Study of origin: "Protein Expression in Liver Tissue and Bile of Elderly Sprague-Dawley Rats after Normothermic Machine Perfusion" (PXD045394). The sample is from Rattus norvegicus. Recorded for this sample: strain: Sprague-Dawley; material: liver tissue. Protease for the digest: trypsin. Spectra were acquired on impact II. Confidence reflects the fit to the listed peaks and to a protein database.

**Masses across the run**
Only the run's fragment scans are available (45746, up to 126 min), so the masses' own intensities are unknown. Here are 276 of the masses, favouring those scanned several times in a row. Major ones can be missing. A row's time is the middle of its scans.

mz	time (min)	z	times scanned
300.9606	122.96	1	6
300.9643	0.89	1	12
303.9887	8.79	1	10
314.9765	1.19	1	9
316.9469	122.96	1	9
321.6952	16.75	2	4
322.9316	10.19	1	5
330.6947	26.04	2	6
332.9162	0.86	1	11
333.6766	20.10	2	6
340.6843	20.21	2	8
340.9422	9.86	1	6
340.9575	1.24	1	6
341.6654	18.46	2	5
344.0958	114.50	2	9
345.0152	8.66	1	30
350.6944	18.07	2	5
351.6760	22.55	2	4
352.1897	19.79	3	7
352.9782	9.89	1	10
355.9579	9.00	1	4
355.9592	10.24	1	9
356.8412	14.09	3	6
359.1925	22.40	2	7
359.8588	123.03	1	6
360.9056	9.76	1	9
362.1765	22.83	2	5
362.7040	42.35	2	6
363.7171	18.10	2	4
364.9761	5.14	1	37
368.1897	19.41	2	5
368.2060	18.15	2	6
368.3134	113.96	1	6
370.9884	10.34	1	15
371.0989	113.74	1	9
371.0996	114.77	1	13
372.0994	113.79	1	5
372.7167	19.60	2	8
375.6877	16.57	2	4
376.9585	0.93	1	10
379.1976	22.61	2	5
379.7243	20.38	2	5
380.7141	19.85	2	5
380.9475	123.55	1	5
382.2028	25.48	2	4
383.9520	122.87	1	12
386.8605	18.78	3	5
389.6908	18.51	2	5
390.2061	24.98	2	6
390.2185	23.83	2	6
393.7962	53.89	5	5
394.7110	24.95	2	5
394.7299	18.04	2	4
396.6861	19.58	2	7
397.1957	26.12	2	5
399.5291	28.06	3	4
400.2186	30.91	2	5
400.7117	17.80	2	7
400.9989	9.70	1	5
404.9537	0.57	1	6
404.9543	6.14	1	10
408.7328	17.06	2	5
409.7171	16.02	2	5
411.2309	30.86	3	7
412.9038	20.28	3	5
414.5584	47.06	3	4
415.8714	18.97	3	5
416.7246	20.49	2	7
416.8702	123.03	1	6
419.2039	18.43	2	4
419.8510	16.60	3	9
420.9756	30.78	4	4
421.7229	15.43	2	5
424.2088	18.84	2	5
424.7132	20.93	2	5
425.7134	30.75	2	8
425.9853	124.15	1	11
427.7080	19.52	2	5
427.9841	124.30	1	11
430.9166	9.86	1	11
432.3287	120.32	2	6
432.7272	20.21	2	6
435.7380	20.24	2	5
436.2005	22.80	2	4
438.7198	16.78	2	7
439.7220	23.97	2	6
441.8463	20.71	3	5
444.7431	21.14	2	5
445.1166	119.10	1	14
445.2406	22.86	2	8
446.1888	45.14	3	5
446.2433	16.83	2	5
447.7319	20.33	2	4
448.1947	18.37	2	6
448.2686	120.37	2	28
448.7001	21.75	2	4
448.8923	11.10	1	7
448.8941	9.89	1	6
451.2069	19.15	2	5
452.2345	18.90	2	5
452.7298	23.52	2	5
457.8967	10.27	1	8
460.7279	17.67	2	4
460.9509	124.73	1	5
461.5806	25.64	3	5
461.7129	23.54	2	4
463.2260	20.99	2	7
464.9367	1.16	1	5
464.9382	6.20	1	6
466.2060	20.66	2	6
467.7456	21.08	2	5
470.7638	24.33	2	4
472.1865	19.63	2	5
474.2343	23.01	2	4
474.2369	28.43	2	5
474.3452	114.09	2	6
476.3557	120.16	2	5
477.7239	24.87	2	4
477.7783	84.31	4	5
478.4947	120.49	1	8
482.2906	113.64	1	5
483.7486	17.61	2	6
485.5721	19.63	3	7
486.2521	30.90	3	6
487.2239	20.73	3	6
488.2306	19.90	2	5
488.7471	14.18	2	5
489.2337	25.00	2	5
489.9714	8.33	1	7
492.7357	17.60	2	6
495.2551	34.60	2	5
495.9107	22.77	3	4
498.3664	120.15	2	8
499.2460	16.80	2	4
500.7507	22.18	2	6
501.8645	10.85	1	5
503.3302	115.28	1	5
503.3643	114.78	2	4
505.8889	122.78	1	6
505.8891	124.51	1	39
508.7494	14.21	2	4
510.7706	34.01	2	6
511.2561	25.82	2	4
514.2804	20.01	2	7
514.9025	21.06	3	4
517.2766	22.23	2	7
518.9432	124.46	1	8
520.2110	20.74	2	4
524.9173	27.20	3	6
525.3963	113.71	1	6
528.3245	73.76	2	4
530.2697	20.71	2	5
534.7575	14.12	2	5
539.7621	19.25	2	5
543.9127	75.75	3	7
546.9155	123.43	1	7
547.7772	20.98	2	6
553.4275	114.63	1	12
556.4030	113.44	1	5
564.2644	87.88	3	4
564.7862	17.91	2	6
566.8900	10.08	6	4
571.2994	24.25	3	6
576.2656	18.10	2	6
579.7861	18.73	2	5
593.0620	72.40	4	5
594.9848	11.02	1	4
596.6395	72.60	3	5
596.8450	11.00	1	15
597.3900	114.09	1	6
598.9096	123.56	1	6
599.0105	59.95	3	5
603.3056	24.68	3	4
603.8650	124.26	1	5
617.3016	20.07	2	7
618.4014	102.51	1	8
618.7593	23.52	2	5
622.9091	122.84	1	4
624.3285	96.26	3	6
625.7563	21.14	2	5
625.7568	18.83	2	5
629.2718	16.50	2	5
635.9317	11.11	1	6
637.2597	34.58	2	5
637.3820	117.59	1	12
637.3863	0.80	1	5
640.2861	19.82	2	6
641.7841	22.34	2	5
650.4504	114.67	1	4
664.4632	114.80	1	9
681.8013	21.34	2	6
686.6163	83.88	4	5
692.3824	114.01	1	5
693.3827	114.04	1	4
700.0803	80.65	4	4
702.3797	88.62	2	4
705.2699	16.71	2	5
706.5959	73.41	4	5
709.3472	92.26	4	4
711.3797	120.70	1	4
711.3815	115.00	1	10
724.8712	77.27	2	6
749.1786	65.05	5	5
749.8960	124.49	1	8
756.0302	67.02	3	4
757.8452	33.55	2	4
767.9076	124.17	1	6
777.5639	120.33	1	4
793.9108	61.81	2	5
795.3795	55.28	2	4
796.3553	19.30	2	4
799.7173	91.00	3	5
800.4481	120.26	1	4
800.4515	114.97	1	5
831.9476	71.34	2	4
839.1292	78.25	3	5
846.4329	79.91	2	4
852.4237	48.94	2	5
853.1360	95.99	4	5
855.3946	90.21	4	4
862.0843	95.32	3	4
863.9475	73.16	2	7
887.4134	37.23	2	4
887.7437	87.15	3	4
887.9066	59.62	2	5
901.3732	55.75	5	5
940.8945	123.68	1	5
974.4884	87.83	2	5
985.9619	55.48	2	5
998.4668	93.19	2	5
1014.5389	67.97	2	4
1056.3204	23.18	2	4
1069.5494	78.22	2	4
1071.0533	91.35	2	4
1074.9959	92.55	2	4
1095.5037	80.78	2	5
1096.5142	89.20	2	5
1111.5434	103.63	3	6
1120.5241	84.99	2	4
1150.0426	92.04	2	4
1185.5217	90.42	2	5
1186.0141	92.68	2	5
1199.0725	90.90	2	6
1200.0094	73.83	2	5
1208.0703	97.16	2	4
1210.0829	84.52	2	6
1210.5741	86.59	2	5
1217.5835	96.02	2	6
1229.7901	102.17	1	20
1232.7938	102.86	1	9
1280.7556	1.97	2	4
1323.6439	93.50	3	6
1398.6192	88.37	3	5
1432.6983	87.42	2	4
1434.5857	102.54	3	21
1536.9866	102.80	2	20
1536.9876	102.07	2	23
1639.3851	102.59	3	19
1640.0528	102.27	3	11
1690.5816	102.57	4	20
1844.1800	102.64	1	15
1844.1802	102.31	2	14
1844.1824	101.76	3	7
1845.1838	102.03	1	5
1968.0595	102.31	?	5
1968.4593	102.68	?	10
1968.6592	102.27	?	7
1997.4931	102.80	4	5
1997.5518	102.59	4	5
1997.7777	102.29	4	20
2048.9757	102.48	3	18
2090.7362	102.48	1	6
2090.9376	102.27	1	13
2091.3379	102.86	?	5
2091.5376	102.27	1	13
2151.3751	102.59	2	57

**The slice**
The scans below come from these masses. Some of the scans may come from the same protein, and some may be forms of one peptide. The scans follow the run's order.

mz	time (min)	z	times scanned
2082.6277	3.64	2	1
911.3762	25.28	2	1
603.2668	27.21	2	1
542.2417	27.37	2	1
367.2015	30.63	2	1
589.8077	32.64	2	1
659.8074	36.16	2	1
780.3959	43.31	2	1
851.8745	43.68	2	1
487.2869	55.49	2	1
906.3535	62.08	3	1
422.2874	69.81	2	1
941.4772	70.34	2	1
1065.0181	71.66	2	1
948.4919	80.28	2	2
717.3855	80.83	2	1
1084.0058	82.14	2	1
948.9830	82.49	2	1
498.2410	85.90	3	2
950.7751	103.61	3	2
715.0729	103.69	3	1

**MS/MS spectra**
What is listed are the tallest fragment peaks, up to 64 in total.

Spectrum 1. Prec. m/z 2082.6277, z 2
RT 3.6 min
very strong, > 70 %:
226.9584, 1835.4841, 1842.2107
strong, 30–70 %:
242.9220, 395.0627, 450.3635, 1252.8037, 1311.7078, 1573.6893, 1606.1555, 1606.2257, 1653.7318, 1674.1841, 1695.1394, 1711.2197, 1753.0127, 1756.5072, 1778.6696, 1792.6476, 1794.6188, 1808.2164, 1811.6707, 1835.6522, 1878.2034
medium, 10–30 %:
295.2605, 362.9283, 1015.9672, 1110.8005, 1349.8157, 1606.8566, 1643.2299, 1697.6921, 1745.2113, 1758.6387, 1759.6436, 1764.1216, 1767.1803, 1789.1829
Peak annotations: no assignments
Assignment: no confident match

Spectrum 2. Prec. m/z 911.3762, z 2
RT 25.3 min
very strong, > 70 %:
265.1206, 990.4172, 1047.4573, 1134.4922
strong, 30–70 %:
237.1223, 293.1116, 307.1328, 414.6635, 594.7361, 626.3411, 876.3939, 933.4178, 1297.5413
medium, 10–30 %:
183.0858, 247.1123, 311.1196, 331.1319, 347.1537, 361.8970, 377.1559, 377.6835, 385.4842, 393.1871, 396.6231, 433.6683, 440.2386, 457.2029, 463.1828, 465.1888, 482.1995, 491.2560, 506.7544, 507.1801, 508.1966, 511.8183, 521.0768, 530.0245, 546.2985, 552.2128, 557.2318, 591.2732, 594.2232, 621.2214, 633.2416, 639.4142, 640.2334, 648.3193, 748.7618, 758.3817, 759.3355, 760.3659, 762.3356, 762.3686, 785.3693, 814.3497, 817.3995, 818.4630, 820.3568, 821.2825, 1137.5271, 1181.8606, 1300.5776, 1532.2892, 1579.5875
Peak annotations: 265.12 a2, 293.11 b2, 507.18 b4-H2O, 591.27 y7, 762.34 y10, 876.39 y12, 933.42 y13, 990.42 y14, 1047.46 y15, 1134.49 y16, 1297.54 y17
Assignment: YEMTYSGGGGGGGGGGGGTSR
Probability: 0.90
Not ruled out: none

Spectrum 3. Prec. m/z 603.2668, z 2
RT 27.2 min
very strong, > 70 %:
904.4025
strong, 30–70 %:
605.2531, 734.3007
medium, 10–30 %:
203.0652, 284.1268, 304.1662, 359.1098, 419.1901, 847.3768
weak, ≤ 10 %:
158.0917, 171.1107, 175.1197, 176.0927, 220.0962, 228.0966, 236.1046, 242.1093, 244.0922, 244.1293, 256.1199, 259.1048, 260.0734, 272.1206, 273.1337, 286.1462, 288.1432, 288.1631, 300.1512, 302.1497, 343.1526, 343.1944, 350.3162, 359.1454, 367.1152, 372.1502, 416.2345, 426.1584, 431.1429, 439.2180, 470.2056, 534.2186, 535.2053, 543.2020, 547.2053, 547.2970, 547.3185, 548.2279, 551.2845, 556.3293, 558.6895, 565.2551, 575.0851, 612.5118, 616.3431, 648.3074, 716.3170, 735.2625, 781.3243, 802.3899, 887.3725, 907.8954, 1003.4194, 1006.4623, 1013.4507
Peak annotations: 158.09 y1-NH3, 175.12 y1, 203.07 b2, 244.13 int. SVG, 284.13 b3-H2O, 286.15 y2-H2O, 304.17 y2, 419.19 y3, 431.14 int. EADD, 534.22 y4, 605.25 y5, 734.30 y6, 847.38 y7, 887.37 y8-NH3, 904.40 y8
Assignment: DSVGIEADDER
Probability: 0.99
Not ruled out: none

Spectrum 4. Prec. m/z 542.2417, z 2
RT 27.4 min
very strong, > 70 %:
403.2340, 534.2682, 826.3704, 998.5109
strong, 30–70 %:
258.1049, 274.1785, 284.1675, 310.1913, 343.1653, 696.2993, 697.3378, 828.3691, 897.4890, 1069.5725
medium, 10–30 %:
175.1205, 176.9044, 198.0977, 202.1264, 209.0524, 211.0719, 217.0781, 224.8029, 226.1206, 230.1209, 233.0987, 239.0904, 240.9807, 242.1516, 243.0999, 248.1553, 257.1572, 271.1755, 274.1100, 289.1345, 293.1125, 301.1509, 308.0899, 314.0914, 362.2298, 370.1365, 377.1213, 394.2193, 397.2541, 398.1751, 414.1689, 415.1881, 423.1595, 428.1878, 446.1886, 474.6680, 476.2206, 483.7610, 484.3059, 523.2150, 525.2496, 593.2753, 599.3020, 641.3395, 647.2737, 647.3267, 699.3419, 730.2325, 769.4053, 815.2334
Peak annotations: 175.12 y1, 257.16 y2-NH3, 258.10 b2, 403.23 y3, 534.27 y4, 697.34 y5, 826.37 y6
Assignment: EQEYMEVR
Probability: 0.98
Not ruled out: none

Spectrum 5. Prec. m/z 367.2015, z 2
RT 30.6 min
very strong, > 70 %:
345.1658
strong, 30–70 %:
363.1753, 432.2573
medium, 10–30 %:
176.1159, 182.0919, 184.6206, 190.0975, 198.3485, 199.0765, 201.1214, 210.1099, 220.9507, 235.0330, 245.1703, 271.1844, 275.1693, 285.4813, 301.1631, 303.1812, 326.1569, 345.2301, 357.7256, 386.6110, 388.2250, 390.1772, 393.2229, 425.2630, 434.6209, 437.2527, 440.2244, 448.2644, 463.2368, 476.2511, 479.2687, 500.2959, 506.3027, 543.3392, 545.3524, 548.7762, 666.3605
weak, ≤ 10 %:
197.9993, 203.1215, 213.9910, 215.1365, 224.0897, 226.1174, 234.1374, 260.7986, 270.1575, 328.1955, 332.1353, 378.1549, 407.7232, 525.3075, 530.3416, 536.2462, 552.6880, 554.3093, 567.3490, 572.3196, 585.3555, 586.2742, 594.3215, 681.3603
Peak annotations: no assignments
Assignment: no confident match

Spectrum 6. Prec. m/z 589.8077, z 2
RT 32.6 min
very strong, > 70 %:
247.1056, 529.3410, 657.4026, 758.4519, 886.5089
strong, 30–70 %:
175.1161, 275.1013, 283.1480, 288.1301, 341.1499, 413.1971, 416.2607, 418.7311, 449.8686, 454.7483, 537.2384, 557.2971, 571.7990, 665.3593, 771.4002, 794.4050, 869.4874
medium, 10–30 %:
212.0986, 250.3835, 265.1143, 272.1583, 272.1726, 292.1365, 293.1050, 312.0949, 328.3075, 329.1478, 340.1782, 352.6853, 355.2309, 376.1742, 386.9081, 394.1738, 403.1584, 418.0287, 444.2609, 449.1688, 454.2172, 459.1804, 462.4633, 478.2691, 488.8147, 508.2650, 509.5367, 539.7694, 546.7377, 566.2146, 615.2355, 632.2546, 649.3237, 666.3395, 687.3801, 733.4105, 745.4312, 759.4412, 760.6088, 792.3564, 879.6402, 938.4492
Peak annotations: 175.12 y1, 265.11 a2, 275.10 b2-H2O, 355.23 int. QLI, 403.16 b3-H2O, 416.26 y3, 529.34 y4, 657.40 y5, 758.45 y6, 869.49 y7-NH3, 886.51 y7
Assignment: EYQTQLIQR
Probability: 0.99
Not ruled out: none

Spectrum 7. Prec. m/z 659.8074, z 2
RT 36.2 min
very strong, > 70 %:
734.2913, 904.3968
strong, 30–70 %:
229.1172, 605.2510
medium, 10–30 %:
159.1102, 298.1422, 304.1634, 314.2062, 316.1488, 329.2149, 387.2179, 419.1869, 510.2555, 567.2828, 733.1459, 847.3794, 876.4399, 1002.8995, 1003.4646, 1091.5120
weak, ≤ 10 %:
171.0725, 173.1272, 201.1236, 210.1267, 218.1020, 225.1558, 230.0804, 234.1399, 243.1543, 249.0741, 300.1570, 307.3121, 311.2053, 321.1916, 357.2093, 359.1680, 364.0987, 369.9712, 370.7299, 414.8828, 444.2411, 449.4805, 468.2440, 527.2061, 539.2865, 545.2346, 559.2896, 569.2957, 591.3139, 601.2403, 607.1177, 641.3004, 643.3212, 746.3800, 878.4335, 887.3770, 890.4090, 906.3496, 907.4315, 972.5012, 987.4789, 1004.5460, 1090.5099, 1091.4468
Relative to scan 3, this peptide measures about 113.08 Da heavier. Recurring here: that scan's y2, y3, y5, y6, y7 and y8. Shifted by that mass: scan 3's b2 to 316.15 (b3 here).
Peak annotations: 201.12 a2, 229.12 b2, 298.14 b3-H2O, 300.16 int. GIE, 304.16 y2, 316.15 b3, 357.21 int. SVGI, 419.19 y3, 605.25 y5, 734.29 y6, 847.38 y7, 887.38 y8-NH3, 904.40 y8, 1003.46 y9
Assignment: LDSVGIEADDER
Probability: 0.99
Not ruled out: none

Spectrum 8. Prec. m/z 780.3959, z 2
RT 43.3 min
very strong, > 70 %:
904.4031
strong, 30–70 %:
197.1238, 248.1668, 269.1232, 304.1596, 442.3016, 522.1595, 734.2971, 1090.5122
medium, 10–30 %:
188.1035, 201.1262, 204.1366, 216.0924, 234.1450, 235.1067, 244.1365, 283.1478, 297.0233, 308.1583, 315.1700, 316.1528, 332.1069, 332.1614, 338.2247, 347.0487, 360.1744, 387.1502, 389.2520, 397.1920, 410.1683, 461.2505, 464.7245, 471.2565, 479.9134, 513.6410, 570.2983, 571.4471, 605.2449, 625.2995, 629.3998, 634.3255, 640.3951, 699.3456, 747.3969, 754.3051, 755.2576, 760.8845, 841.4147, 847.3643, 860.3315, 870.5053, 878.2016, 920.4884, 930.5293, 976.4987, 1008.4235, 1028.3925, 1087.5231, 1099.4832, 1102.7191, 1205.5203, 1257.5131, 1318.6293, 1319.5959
Relative to scan 7, the neutral mass is about 241.18 Da heavier. Shared peaks include that scan's y2, y5, y6, y7 and y8.
Peak annotations: 304.16 y2, 605.24 y5, 734.30 y6, 847.36 y7, 904.40 y8, 1090.51 y10, 1205.52 y11, 1318.63 y12
Assignment: KILDSVGIEADDER
Probability: 0.99
Not ruled out: none

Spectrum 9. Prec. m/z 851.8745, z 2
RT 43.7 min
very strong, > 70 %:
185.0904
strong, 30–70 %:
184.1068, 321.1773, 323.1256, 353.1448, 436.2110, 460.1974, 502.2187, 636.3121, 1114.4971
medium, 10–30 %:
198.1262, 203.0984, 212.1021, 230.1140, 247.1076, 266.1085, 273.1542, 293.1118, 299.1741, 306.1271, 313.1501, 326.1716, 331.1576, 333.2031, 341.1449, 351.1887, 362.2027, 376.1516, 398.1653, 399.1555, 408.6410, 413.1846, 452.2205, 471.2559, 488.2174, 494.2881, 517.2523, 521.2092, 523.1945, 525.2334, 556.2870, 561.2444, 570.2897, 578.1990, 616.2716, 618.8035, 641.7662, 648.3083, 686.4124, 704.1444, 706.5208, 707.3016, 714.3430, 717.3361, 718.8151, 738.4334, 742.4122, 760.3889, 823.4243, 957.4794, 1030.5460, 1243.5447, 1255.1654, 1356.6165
Peak annotations: 321.18 y3, 331.16 a3, 341.14 b3-H2O, 436.21 y4, 460.20 b4, 517.25 y5-H2O, 636.31 y6, 1114.50 y9, 1243.54 y10
Assignment: ETQTEYEWTVDSSK
Probability: 0.90
Not ruled out: none

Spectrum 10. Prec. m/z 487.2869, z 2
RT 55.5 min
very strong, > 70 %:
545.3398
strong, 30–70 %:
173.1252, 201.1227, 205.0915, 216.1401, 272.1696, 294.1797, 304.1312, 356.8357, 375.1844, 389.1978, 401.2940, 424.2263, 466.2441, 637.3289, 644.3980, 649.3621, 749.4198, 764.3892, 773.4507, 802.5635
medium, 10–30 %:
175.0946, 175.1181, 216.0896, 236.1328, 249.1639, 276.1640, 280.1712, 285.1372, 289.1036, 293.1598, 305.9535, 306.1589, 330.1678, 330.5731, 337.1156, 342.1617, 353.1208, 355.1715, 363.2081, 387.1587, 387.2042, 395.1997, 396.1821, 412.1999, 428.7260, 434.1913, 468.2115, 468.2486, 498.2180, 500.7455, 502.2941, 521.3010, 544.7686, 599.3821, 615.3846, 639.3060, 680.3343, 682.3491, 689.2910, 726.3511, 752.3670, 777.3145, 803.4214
Peak annotations: 173.13 a2, 175.12 y1, 201.12 b2, 330.17 b3, 401.29 y3, 545.34 y5, 644.40 y6, 773.45 y7
Assignment: SLEVSGLLR
Probability: 0.99
Not ruled out: none

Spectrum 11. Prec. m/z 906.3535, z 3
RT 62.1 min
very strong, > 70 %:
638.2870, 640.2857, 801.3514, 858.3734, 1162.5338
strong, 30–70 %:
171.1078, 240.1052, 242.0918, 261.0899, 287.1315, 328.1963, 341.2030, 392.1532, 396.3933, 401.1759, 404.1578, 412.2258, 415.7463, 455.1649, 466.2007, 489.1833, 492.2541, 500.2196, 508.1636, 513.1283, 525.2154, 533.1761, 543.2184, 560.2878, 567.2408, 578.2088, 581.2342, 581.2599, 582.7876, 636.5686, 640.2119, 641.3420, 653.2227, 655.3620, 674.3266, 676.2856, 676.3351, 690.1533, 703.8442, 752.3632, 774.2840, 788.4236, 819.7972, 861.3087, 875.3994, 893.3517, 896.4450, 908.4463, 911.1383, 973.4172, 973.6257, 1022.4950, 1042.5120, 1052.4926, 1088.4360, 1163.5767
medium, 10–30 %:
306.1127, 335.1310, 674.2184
Peak annotations: 401.18 y7++, 581.26 y5, 638.29 y6, 801.35 y7, 858.37 y8, 973.42 y9
Assignment: GAYGGGYGGYDDYNGYNDGYGFGSDR
Probability: 0.60
Not ruled out: none

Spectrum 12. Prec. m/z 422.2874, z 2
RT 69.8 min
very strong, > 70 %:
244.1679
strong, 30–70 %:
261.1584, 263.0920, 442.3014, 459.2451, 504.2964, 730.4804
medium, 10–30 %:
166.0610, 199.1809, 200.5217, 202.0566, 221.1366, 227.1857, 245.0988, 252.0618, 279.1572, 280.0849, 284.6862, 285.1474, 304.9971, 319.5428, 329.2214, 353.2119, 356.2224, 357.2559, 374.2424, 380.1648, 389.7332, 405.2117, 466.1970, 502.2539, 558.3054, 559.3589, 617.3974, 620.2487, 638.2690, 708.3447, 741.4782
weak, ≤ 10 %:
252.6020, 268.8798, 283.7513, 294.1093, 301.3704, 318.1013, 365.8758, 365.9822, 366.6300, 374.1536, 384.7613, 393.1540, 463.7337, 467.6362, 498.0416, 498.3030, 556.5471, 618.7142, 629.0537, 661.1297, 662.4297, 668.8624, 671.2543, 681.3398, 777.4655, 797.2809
Peak annotations: 244.17 y2, 261.16 b2, 357.26 y3, 374.24 b3, 730.48 y6
Assignment: IFLLLPK
Probability: 0.30
Not ruled out: IFLILPK 0.30; LFILLPK 0.30

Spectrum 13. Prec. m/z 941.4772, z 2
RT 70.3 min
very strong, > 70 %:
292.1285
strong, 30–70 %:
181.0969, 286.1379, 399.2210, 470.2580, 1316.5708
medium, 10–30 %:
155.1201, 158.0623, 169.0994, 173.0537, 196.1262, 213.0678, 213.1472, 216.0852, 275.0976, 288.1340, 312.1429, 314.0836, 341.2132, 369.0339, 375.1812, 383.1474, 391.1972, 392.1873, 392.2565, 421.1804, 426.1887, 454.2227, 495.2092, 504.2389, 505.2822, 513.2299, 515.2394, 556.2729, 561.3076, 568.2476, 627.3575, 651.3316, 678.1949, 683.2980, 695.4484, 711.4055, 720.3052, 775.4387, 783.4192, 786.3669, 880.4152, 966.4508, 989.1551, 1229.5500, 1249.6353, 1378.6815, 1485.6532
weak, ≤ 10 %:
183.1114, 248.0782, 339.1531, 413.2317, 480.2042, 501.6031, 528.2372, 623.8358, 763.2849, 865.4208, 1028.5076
Peak annotations: 292.13 b2, 391.20 b3, 399.22 int. VIEG, 470.26 int. QVIE, 513.23 int. PVNDS, 683.30 y6, 966.45 y9, 1249.64 y12, 1378.68 y13
Assignment: YQVIEGIISPVNDSYGK
Probability: 0.90
Not ruled out: none

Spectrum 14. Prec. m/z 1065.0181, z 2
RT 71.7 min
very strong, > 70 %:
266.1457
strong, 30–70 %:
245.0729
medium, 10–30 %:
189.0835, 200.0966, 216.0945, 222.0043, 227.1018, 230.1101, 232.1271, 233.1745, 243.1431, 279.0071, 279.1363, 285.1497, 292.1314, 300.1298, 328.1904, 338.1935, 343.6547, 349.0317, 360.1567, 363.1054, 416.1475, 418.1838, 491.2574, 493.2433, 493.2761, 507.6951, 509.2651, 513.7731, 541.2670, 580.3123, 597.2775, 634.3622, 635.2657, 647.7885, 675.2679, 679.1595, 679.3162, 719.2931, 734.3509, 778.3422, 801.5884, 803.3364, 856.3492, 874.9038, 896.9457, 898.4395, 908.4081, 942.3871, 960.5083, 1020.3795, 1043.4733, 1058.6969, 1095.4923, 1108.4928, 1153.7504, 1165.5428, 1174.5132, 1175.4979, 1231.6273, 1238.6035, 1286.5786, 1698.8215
Peak annotations: 266.15 b3, 491.26 b6, 896.95 y18++, 1165.54 b14
Assignment: APPAPGAVSGSSGEVDELFDVK
Probability: 0.60
Not ruled out: none

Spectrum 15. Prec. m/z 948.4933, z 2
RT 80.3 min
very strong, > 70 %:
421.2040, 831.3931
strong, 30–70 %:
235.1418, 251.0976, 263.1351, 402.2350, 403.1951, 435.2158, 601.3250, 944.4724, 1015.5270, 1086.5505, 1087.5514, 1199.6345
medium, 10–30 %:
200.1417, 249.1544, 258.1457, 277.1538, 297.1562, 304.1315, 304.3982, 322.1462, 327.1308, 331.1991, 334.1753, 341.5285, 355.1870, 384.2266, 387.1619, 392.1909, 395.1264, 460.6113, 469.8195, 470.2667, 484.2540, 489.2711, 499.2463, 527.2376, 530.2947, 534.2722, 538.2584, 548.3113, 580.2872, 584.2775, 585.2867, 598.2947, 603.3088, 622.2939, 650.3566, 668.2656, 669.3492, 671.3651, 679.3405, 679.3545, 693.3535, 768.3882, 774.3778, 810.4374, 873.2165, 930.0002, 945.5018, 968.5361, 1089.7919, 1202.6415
Peak annotations: 235.14 a2, 258.15 int. VAS, 263.14 b2, 277.15 int. YL, 334.18 b3, 384.23 y4-H2O, 402.24 y4, 403.20 b4-H2O, 421.20 b4, 499.25 y5-NH3, 584.28 b5, 603.31 y6, 679.34 b6-H2O, 774.38 y8, 810.44 b7, 831.39 y9, 944.47 y10, 1015.53 y11, 1086.55 y12, 1087.55 y12 iso1, 1199.63 y13
Assignment: YVASYLLAALGGNSNPSAK
Probability: 0.99
Not ruled out: none

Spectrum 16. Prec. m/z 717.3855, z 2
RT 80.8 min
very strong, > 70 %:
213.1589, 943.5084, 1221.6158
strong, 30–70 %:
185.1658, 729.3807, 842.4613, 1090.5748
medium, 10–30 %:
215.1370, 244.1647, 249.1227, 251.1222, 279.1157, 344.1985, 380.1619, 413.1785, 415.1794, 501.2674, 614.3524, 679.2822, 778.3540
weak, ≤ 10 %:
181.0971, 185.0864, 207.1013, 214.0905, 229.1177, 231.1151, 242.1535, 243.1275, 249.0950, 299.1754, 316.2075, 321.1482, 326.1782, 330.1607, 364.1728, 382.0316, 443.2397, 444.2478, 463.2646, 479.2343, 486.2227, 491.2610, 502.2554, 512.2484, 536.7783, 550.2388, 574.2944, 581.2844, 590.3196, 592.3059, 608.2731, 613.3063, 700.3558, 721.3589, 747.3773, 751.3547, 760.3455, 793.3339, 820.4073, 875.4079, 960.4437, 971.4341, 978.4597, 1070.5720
Peak annotations: 185.17 a2, 213.16 b2, 215.14 int. TI, 229.12 int. ID, 231.12 int. VM, 244.16 y2, 249.12 int. FT, 251.12 int. MF-CO, 279.12 int. MF, 316.21 a3, 344.20 b3, 380.16 int. MFT, 415.18 int. DIGE, 444.25 y4, 479.23 int. VMFT, 491.26 b4, 501.27 y5, 536.78 y10-H2O++, 574.29 b5-H2O, 592.31 b5, 614.35 y6, 729.38 y7, 842.46 y8, 943.51 y9, 1090.57 y10, 1221.62 y11
Assignment: IVMFTIDIGEAPK
Probability: 0.99
Not ruled out: none

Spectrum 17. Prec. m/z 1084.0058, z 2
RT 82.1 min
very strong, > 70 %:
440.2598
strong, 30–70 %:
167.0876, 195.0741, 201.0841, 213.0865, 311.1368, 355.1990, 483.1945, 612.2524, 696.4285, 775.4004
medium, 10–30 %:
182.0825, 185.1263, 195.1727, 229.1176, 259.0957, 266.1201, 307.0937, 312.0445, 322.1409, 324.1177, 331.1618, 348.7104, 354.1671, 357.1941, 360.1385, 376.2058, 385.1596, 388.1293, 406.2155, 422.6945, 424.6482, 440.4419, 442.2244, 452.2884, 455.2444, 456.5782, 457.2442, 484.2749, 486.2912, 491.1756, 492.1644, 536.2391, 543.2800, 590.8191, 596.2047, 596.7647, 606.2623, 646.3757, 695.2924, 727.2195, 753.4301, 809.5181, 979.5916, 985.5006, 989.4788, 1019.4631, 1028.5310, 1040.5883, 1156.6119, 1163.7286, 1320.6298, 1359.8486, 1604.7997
Peak annotations: 354.17 b3, 440.26 y4, 612.25 b5, 695.29 b6-H2O, 753.43 y7, 985.50 y9
Assignment: (pyro)-QLEEETSPDGIMTEALPPAR
Probability: 0.90
Not ruled out: none

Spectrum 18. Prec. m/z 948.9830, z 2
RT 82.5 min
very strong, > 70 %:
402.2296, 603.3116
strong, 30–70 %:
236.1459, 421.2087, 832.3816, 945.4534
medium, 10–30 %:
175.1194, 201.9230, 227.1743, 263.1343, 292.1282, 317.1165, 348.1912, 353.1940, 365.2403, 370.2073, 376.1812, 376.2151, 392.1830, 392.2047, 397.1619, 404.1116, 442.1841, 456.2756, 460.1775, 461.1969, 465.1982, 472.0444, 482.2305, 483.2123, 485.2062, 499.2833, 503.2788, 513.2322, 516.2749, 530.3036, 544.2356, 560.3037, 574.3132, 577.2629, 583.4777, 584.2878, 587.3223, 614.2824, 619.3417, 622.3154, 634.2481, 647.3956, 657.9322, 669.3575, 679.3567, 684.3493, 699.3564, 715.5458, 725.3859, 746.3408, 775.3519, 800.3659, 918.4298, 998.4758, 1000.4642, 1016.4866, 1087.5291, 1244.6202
Relative to scan 15, the neutral mass is about 0.98 Da heavier. The peaks in common include scan 15's b2, b4, y4 and y6. Moved by the same mass: scan 15's y8 to 775.35, y9 to 832.38, y10 to 945.45, y11 to 1016.49, y12 to 1087.53.
Peak annotations: 263.13 b2, 402.23 y4, 421.21 b4, 516.27 y5, 603.31 y6, 679.36 b6-H2O, 775.35 y8, 832.38 y9, 945.45 y10, 998.48 y11-H2O, 1016.49 y11, 1087.53 y12
Assignment: YVASYLLAALGGN(deam)SNPSAK
Probability: 0.95
Not ruled out: none

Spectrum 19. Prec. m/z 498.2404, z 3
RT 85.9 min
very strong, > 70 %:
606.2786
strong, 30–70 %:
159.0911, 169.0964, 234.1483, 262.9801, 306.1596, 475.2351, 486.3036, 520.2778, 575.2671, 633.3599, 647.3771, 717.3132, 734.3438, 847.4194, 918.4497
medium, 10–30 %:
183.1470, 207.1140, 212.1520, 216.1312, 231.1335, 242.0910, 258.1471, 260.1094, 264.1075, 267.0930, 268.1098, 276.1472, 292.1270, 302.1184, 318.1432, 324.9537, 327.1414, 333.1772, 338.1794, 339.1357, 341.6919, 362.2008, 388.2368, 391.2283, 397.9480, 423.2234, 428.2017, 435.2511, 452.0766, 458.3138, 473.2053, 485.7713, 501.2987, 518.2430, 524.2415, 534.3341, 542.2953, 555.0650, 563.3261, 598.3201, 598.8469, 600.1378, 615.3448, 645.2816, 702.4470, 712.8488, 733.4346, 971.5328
Peak annotations: 159.09 imm(W), 292.13 b3, 475.24 y3, 575.27 b5, 606.28 y4, 717.31 y5-NH3, 734.34 y5, 847.42 y6, 918.45 y7
Assignment: SGFWPALQMNWR
Probability: 0.99
Not ruled out: none

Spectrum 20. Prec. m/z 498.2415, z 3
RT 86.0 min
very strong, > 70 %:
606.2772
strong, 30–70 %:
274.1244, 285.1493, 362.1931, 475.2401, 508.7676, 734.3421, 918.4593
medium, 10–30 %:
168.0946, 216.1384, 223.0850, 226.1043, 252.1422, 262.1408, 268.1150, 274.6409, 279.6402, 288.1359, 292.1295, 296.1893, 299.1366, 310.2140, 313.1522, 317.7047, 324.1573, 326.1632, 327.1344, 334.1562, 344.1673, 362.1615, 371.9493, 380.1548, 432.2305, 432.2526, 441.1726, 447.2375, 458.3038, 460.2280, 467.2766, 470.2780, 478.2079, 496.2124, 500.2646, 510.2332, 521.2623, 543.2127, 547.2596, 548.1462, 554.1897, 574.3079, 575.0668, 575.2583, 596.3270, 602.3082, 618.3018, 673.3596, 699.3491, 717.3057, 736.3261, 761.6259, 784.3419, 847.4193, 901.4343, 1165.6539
Same precursor as scan 19 and at about the same time. Shared peaks include scan 19's b3, b5, y3, y4, y5, y6 and y7.
Peak annotations: 292.13 b3, 344.17 y2-NH3, 475.24 y3, 478.21 b4, 575.26 b5, 606.28 y4, 717.31 y5-NH3, 734.34 y5, 847.42 y6, 901.43 y7-NH3, 918.46 y7
Assignment: SGFWPALQMNWR
Probability: 0.99
Not ruled out: none

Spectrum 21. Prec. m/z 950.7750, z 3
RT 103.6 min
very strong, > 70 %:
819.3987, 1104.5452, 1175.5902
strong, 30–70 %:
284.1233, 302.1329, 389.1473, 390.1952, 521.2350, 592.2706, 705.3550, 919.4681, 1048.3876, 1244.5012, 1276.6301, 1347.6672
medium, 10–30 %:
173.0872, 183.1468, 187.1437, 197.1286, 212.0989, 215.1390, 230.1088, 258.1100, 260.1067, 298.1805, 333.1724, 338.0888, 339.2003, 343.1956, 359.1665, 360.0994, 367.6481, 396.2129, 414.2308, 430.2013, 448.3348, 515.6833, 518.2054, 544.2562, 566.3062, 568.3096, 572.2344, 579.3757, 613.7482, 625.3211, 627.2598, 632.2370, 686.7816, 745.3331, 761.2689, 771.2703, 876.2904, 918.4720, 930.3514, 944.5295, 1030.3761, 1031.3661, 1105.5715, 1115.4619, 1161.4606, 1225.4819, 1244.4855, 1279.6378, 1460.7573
Peak annotations: 187.14 int. TL-CO, 197.13 int. TL-H2O, 215.14 int. TL, 260.11 b2, 333.17 y3, 343.20 int. LTQ, 359.17 int. TAW, 360.10 int. DED, 389.15 b3, 390.20 y4, 414.23 int. TQLA, 521.24 y5, 544.26 y10-NH3++, 592.27 y6, 632.24 b5, 705.36 y7, 761.27 b6, 819.40 y8, 876.29 b7, 918.47 y9, 1030.38 b9-H2O, 1031.37 b9-NH3, 1048.39 b9, 1104.55 y10, 1161.46 b10, 1175.59 y11, 1244.50 b11-H2O, 1276.63 y12, 1347.67 y13, 1460.76 y14
Assignment: MQEQDEDATLTQLATAWVNLAMGGEK
Probability: 0.99
Not ruled out: none

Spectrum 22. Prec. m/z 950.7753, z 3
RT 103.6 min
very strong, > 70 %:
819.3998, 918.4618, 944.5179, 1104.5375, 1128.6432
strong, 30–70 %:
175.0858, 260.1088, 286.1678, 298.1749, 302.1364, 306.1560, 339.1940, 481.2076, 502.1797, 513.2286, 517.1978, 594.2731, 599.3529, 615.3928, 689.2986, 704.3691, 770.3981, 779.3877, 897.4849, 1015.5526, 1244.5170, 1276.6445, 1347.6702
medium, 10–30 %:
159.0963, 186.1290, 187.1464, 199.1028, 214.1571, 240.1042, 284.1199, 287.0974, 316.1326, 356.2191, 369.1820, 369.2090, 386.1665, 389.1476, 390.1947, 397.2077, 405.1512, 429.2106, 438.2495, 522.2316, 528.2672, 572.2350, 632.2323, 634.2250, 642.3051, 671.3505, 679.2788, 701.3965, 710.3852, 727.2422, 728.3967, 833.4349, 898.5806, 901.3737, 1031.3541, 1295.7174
Same precursor as scan 21 and at about the same time. Shared peaks include that scan's b3, b5, y4, y8, y9, y10, y12 and y13.
Peak annotations: 260.11 b2, 386.17 int. QEQ, 389.15 b3, 390.19 y4, 502.18 int. EQDE, 517.20 b4, 632.23 b5, 819.40 y8, 918.46 y9, 1031.35 b9-NH3, 1104.54 y10, 1244.52 b11-H2O, 1276.64 y12, 1347.67 y13
Assignment: MQEQDEDATLTQLATAWVNLAMGGEK
Probability: 0.90
Not ruled out: none

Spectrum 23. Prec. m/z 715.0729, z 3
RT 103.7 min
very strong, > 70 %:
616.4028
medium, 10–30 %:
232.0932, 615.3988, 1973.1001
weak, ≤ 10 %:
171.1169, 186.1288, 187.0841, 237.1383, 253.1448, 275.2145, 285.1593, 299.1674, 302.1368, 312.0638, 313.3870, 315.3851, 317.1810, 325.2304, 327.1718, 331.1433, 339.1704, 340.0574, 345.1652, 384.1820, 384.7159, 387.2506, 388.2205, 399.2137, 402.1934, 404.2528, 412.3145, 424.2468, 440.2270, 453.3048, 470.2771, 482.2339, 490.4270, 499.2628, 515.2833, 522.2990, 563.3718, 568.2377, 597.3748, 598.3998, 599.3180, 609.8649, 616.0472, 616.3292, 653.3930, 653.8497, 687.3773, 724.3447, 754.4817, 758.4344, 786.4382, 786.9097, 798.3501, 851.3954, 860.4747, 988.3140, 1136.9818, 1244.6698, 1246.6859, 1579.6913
Peak annotations: 327.17 b4-H2O, 384.18 b5-H2O, 402.19 b5, 404.25 y3, 424.25 y7++, 515.28 b6, 758.43 y14++, 786.44 b9, 1973.10 y19
Assignment: AVSSGILSALGNLLAQMIEKK
Probability: 0.90
Not ruled out: none

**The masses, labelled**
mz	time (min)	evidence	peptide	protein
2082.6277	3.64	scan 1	no label	-
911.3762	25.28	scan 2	YEMTYSGGGGGGGGGGGGTSR	Dsp
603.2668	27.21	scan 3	DSVGIEADDER	Rplp2
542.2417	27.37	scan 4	EQEYMEVR	Tmed2
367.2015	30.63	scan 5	no label	-
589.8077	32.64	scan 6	EYQTQLIQR	Dync1h1
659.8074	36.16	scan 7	LDSVGIEADDER	Rplp2
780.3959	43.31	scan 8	KILDSVGIEADDER	Rplp2
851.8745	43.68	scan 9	ETQTEYEWTVDSSK	Dsp
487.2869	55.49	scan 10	SLEVSGLLR	Pxmp2
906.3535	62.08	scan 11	GAYGGGYGGYDDYNGYNDGYGFGSDR (uncertain)	Hnrnph1, if the peptide is right
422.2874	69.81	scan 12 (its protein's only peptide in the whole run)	IFLLLPK (I or L uncertain)	RCG37576 (A6K819) (rests on one peptide)
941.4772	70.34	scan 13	YQVIEGIISPVNDSYGK	Nmnat3
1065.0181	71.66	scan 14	APPAPGAVSGSSGEVDELFDVK (uncertain)	Cope, if the peptide is right
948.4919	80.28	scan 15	YVASYLLAALGGNSNPSAK	Rplp2
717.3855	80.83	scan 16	IVMFTIDIGEAPK	Tmed2
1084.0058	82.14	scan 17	(pyro)-QLEEETSPDGIMTEALPPAR	Ndufb9
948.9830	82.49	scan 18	YVASYLLAALGGN(deam)SNPSAK	Rplp2
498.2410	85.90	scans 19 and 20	SGFWPALQMNWR	Pxmp2
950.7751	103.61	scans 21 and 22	MQEQDEDATLTQLATAWVNLAMGGEK	Cope
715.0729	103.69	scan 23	AVSSGILSALGNLLAQMIEKK	Pxmp2

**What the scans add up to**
- Scans 2 and 9: 2 peptides of Desmoplakin (Dsp, F1LMV6). These scans cover residues 28-48 and 1959-1972 of its 2877 residues.
- Scans 3, 7, 8, 15 and 18: 4 peptides of Large ribosomal subunit protein P2 (Rplp2, P02401). These scans cover residues 3-21 and 25-38 of its 115 residues.
- Scans 4 and 16: 2 peptides of Transmembrane emp24 domain-containing protein 2 (Tmed2, Q63524). These scans cover residues 105-117 and 147-154 of its 201 residues.
- Scans 10, 19, 20 and 23: 3 peptides of Peroxisomal membrane protein 2 (Pxmp2, Q07066). These scans cover residues 38-58, 65-73 and 145-156 of its 194 residues.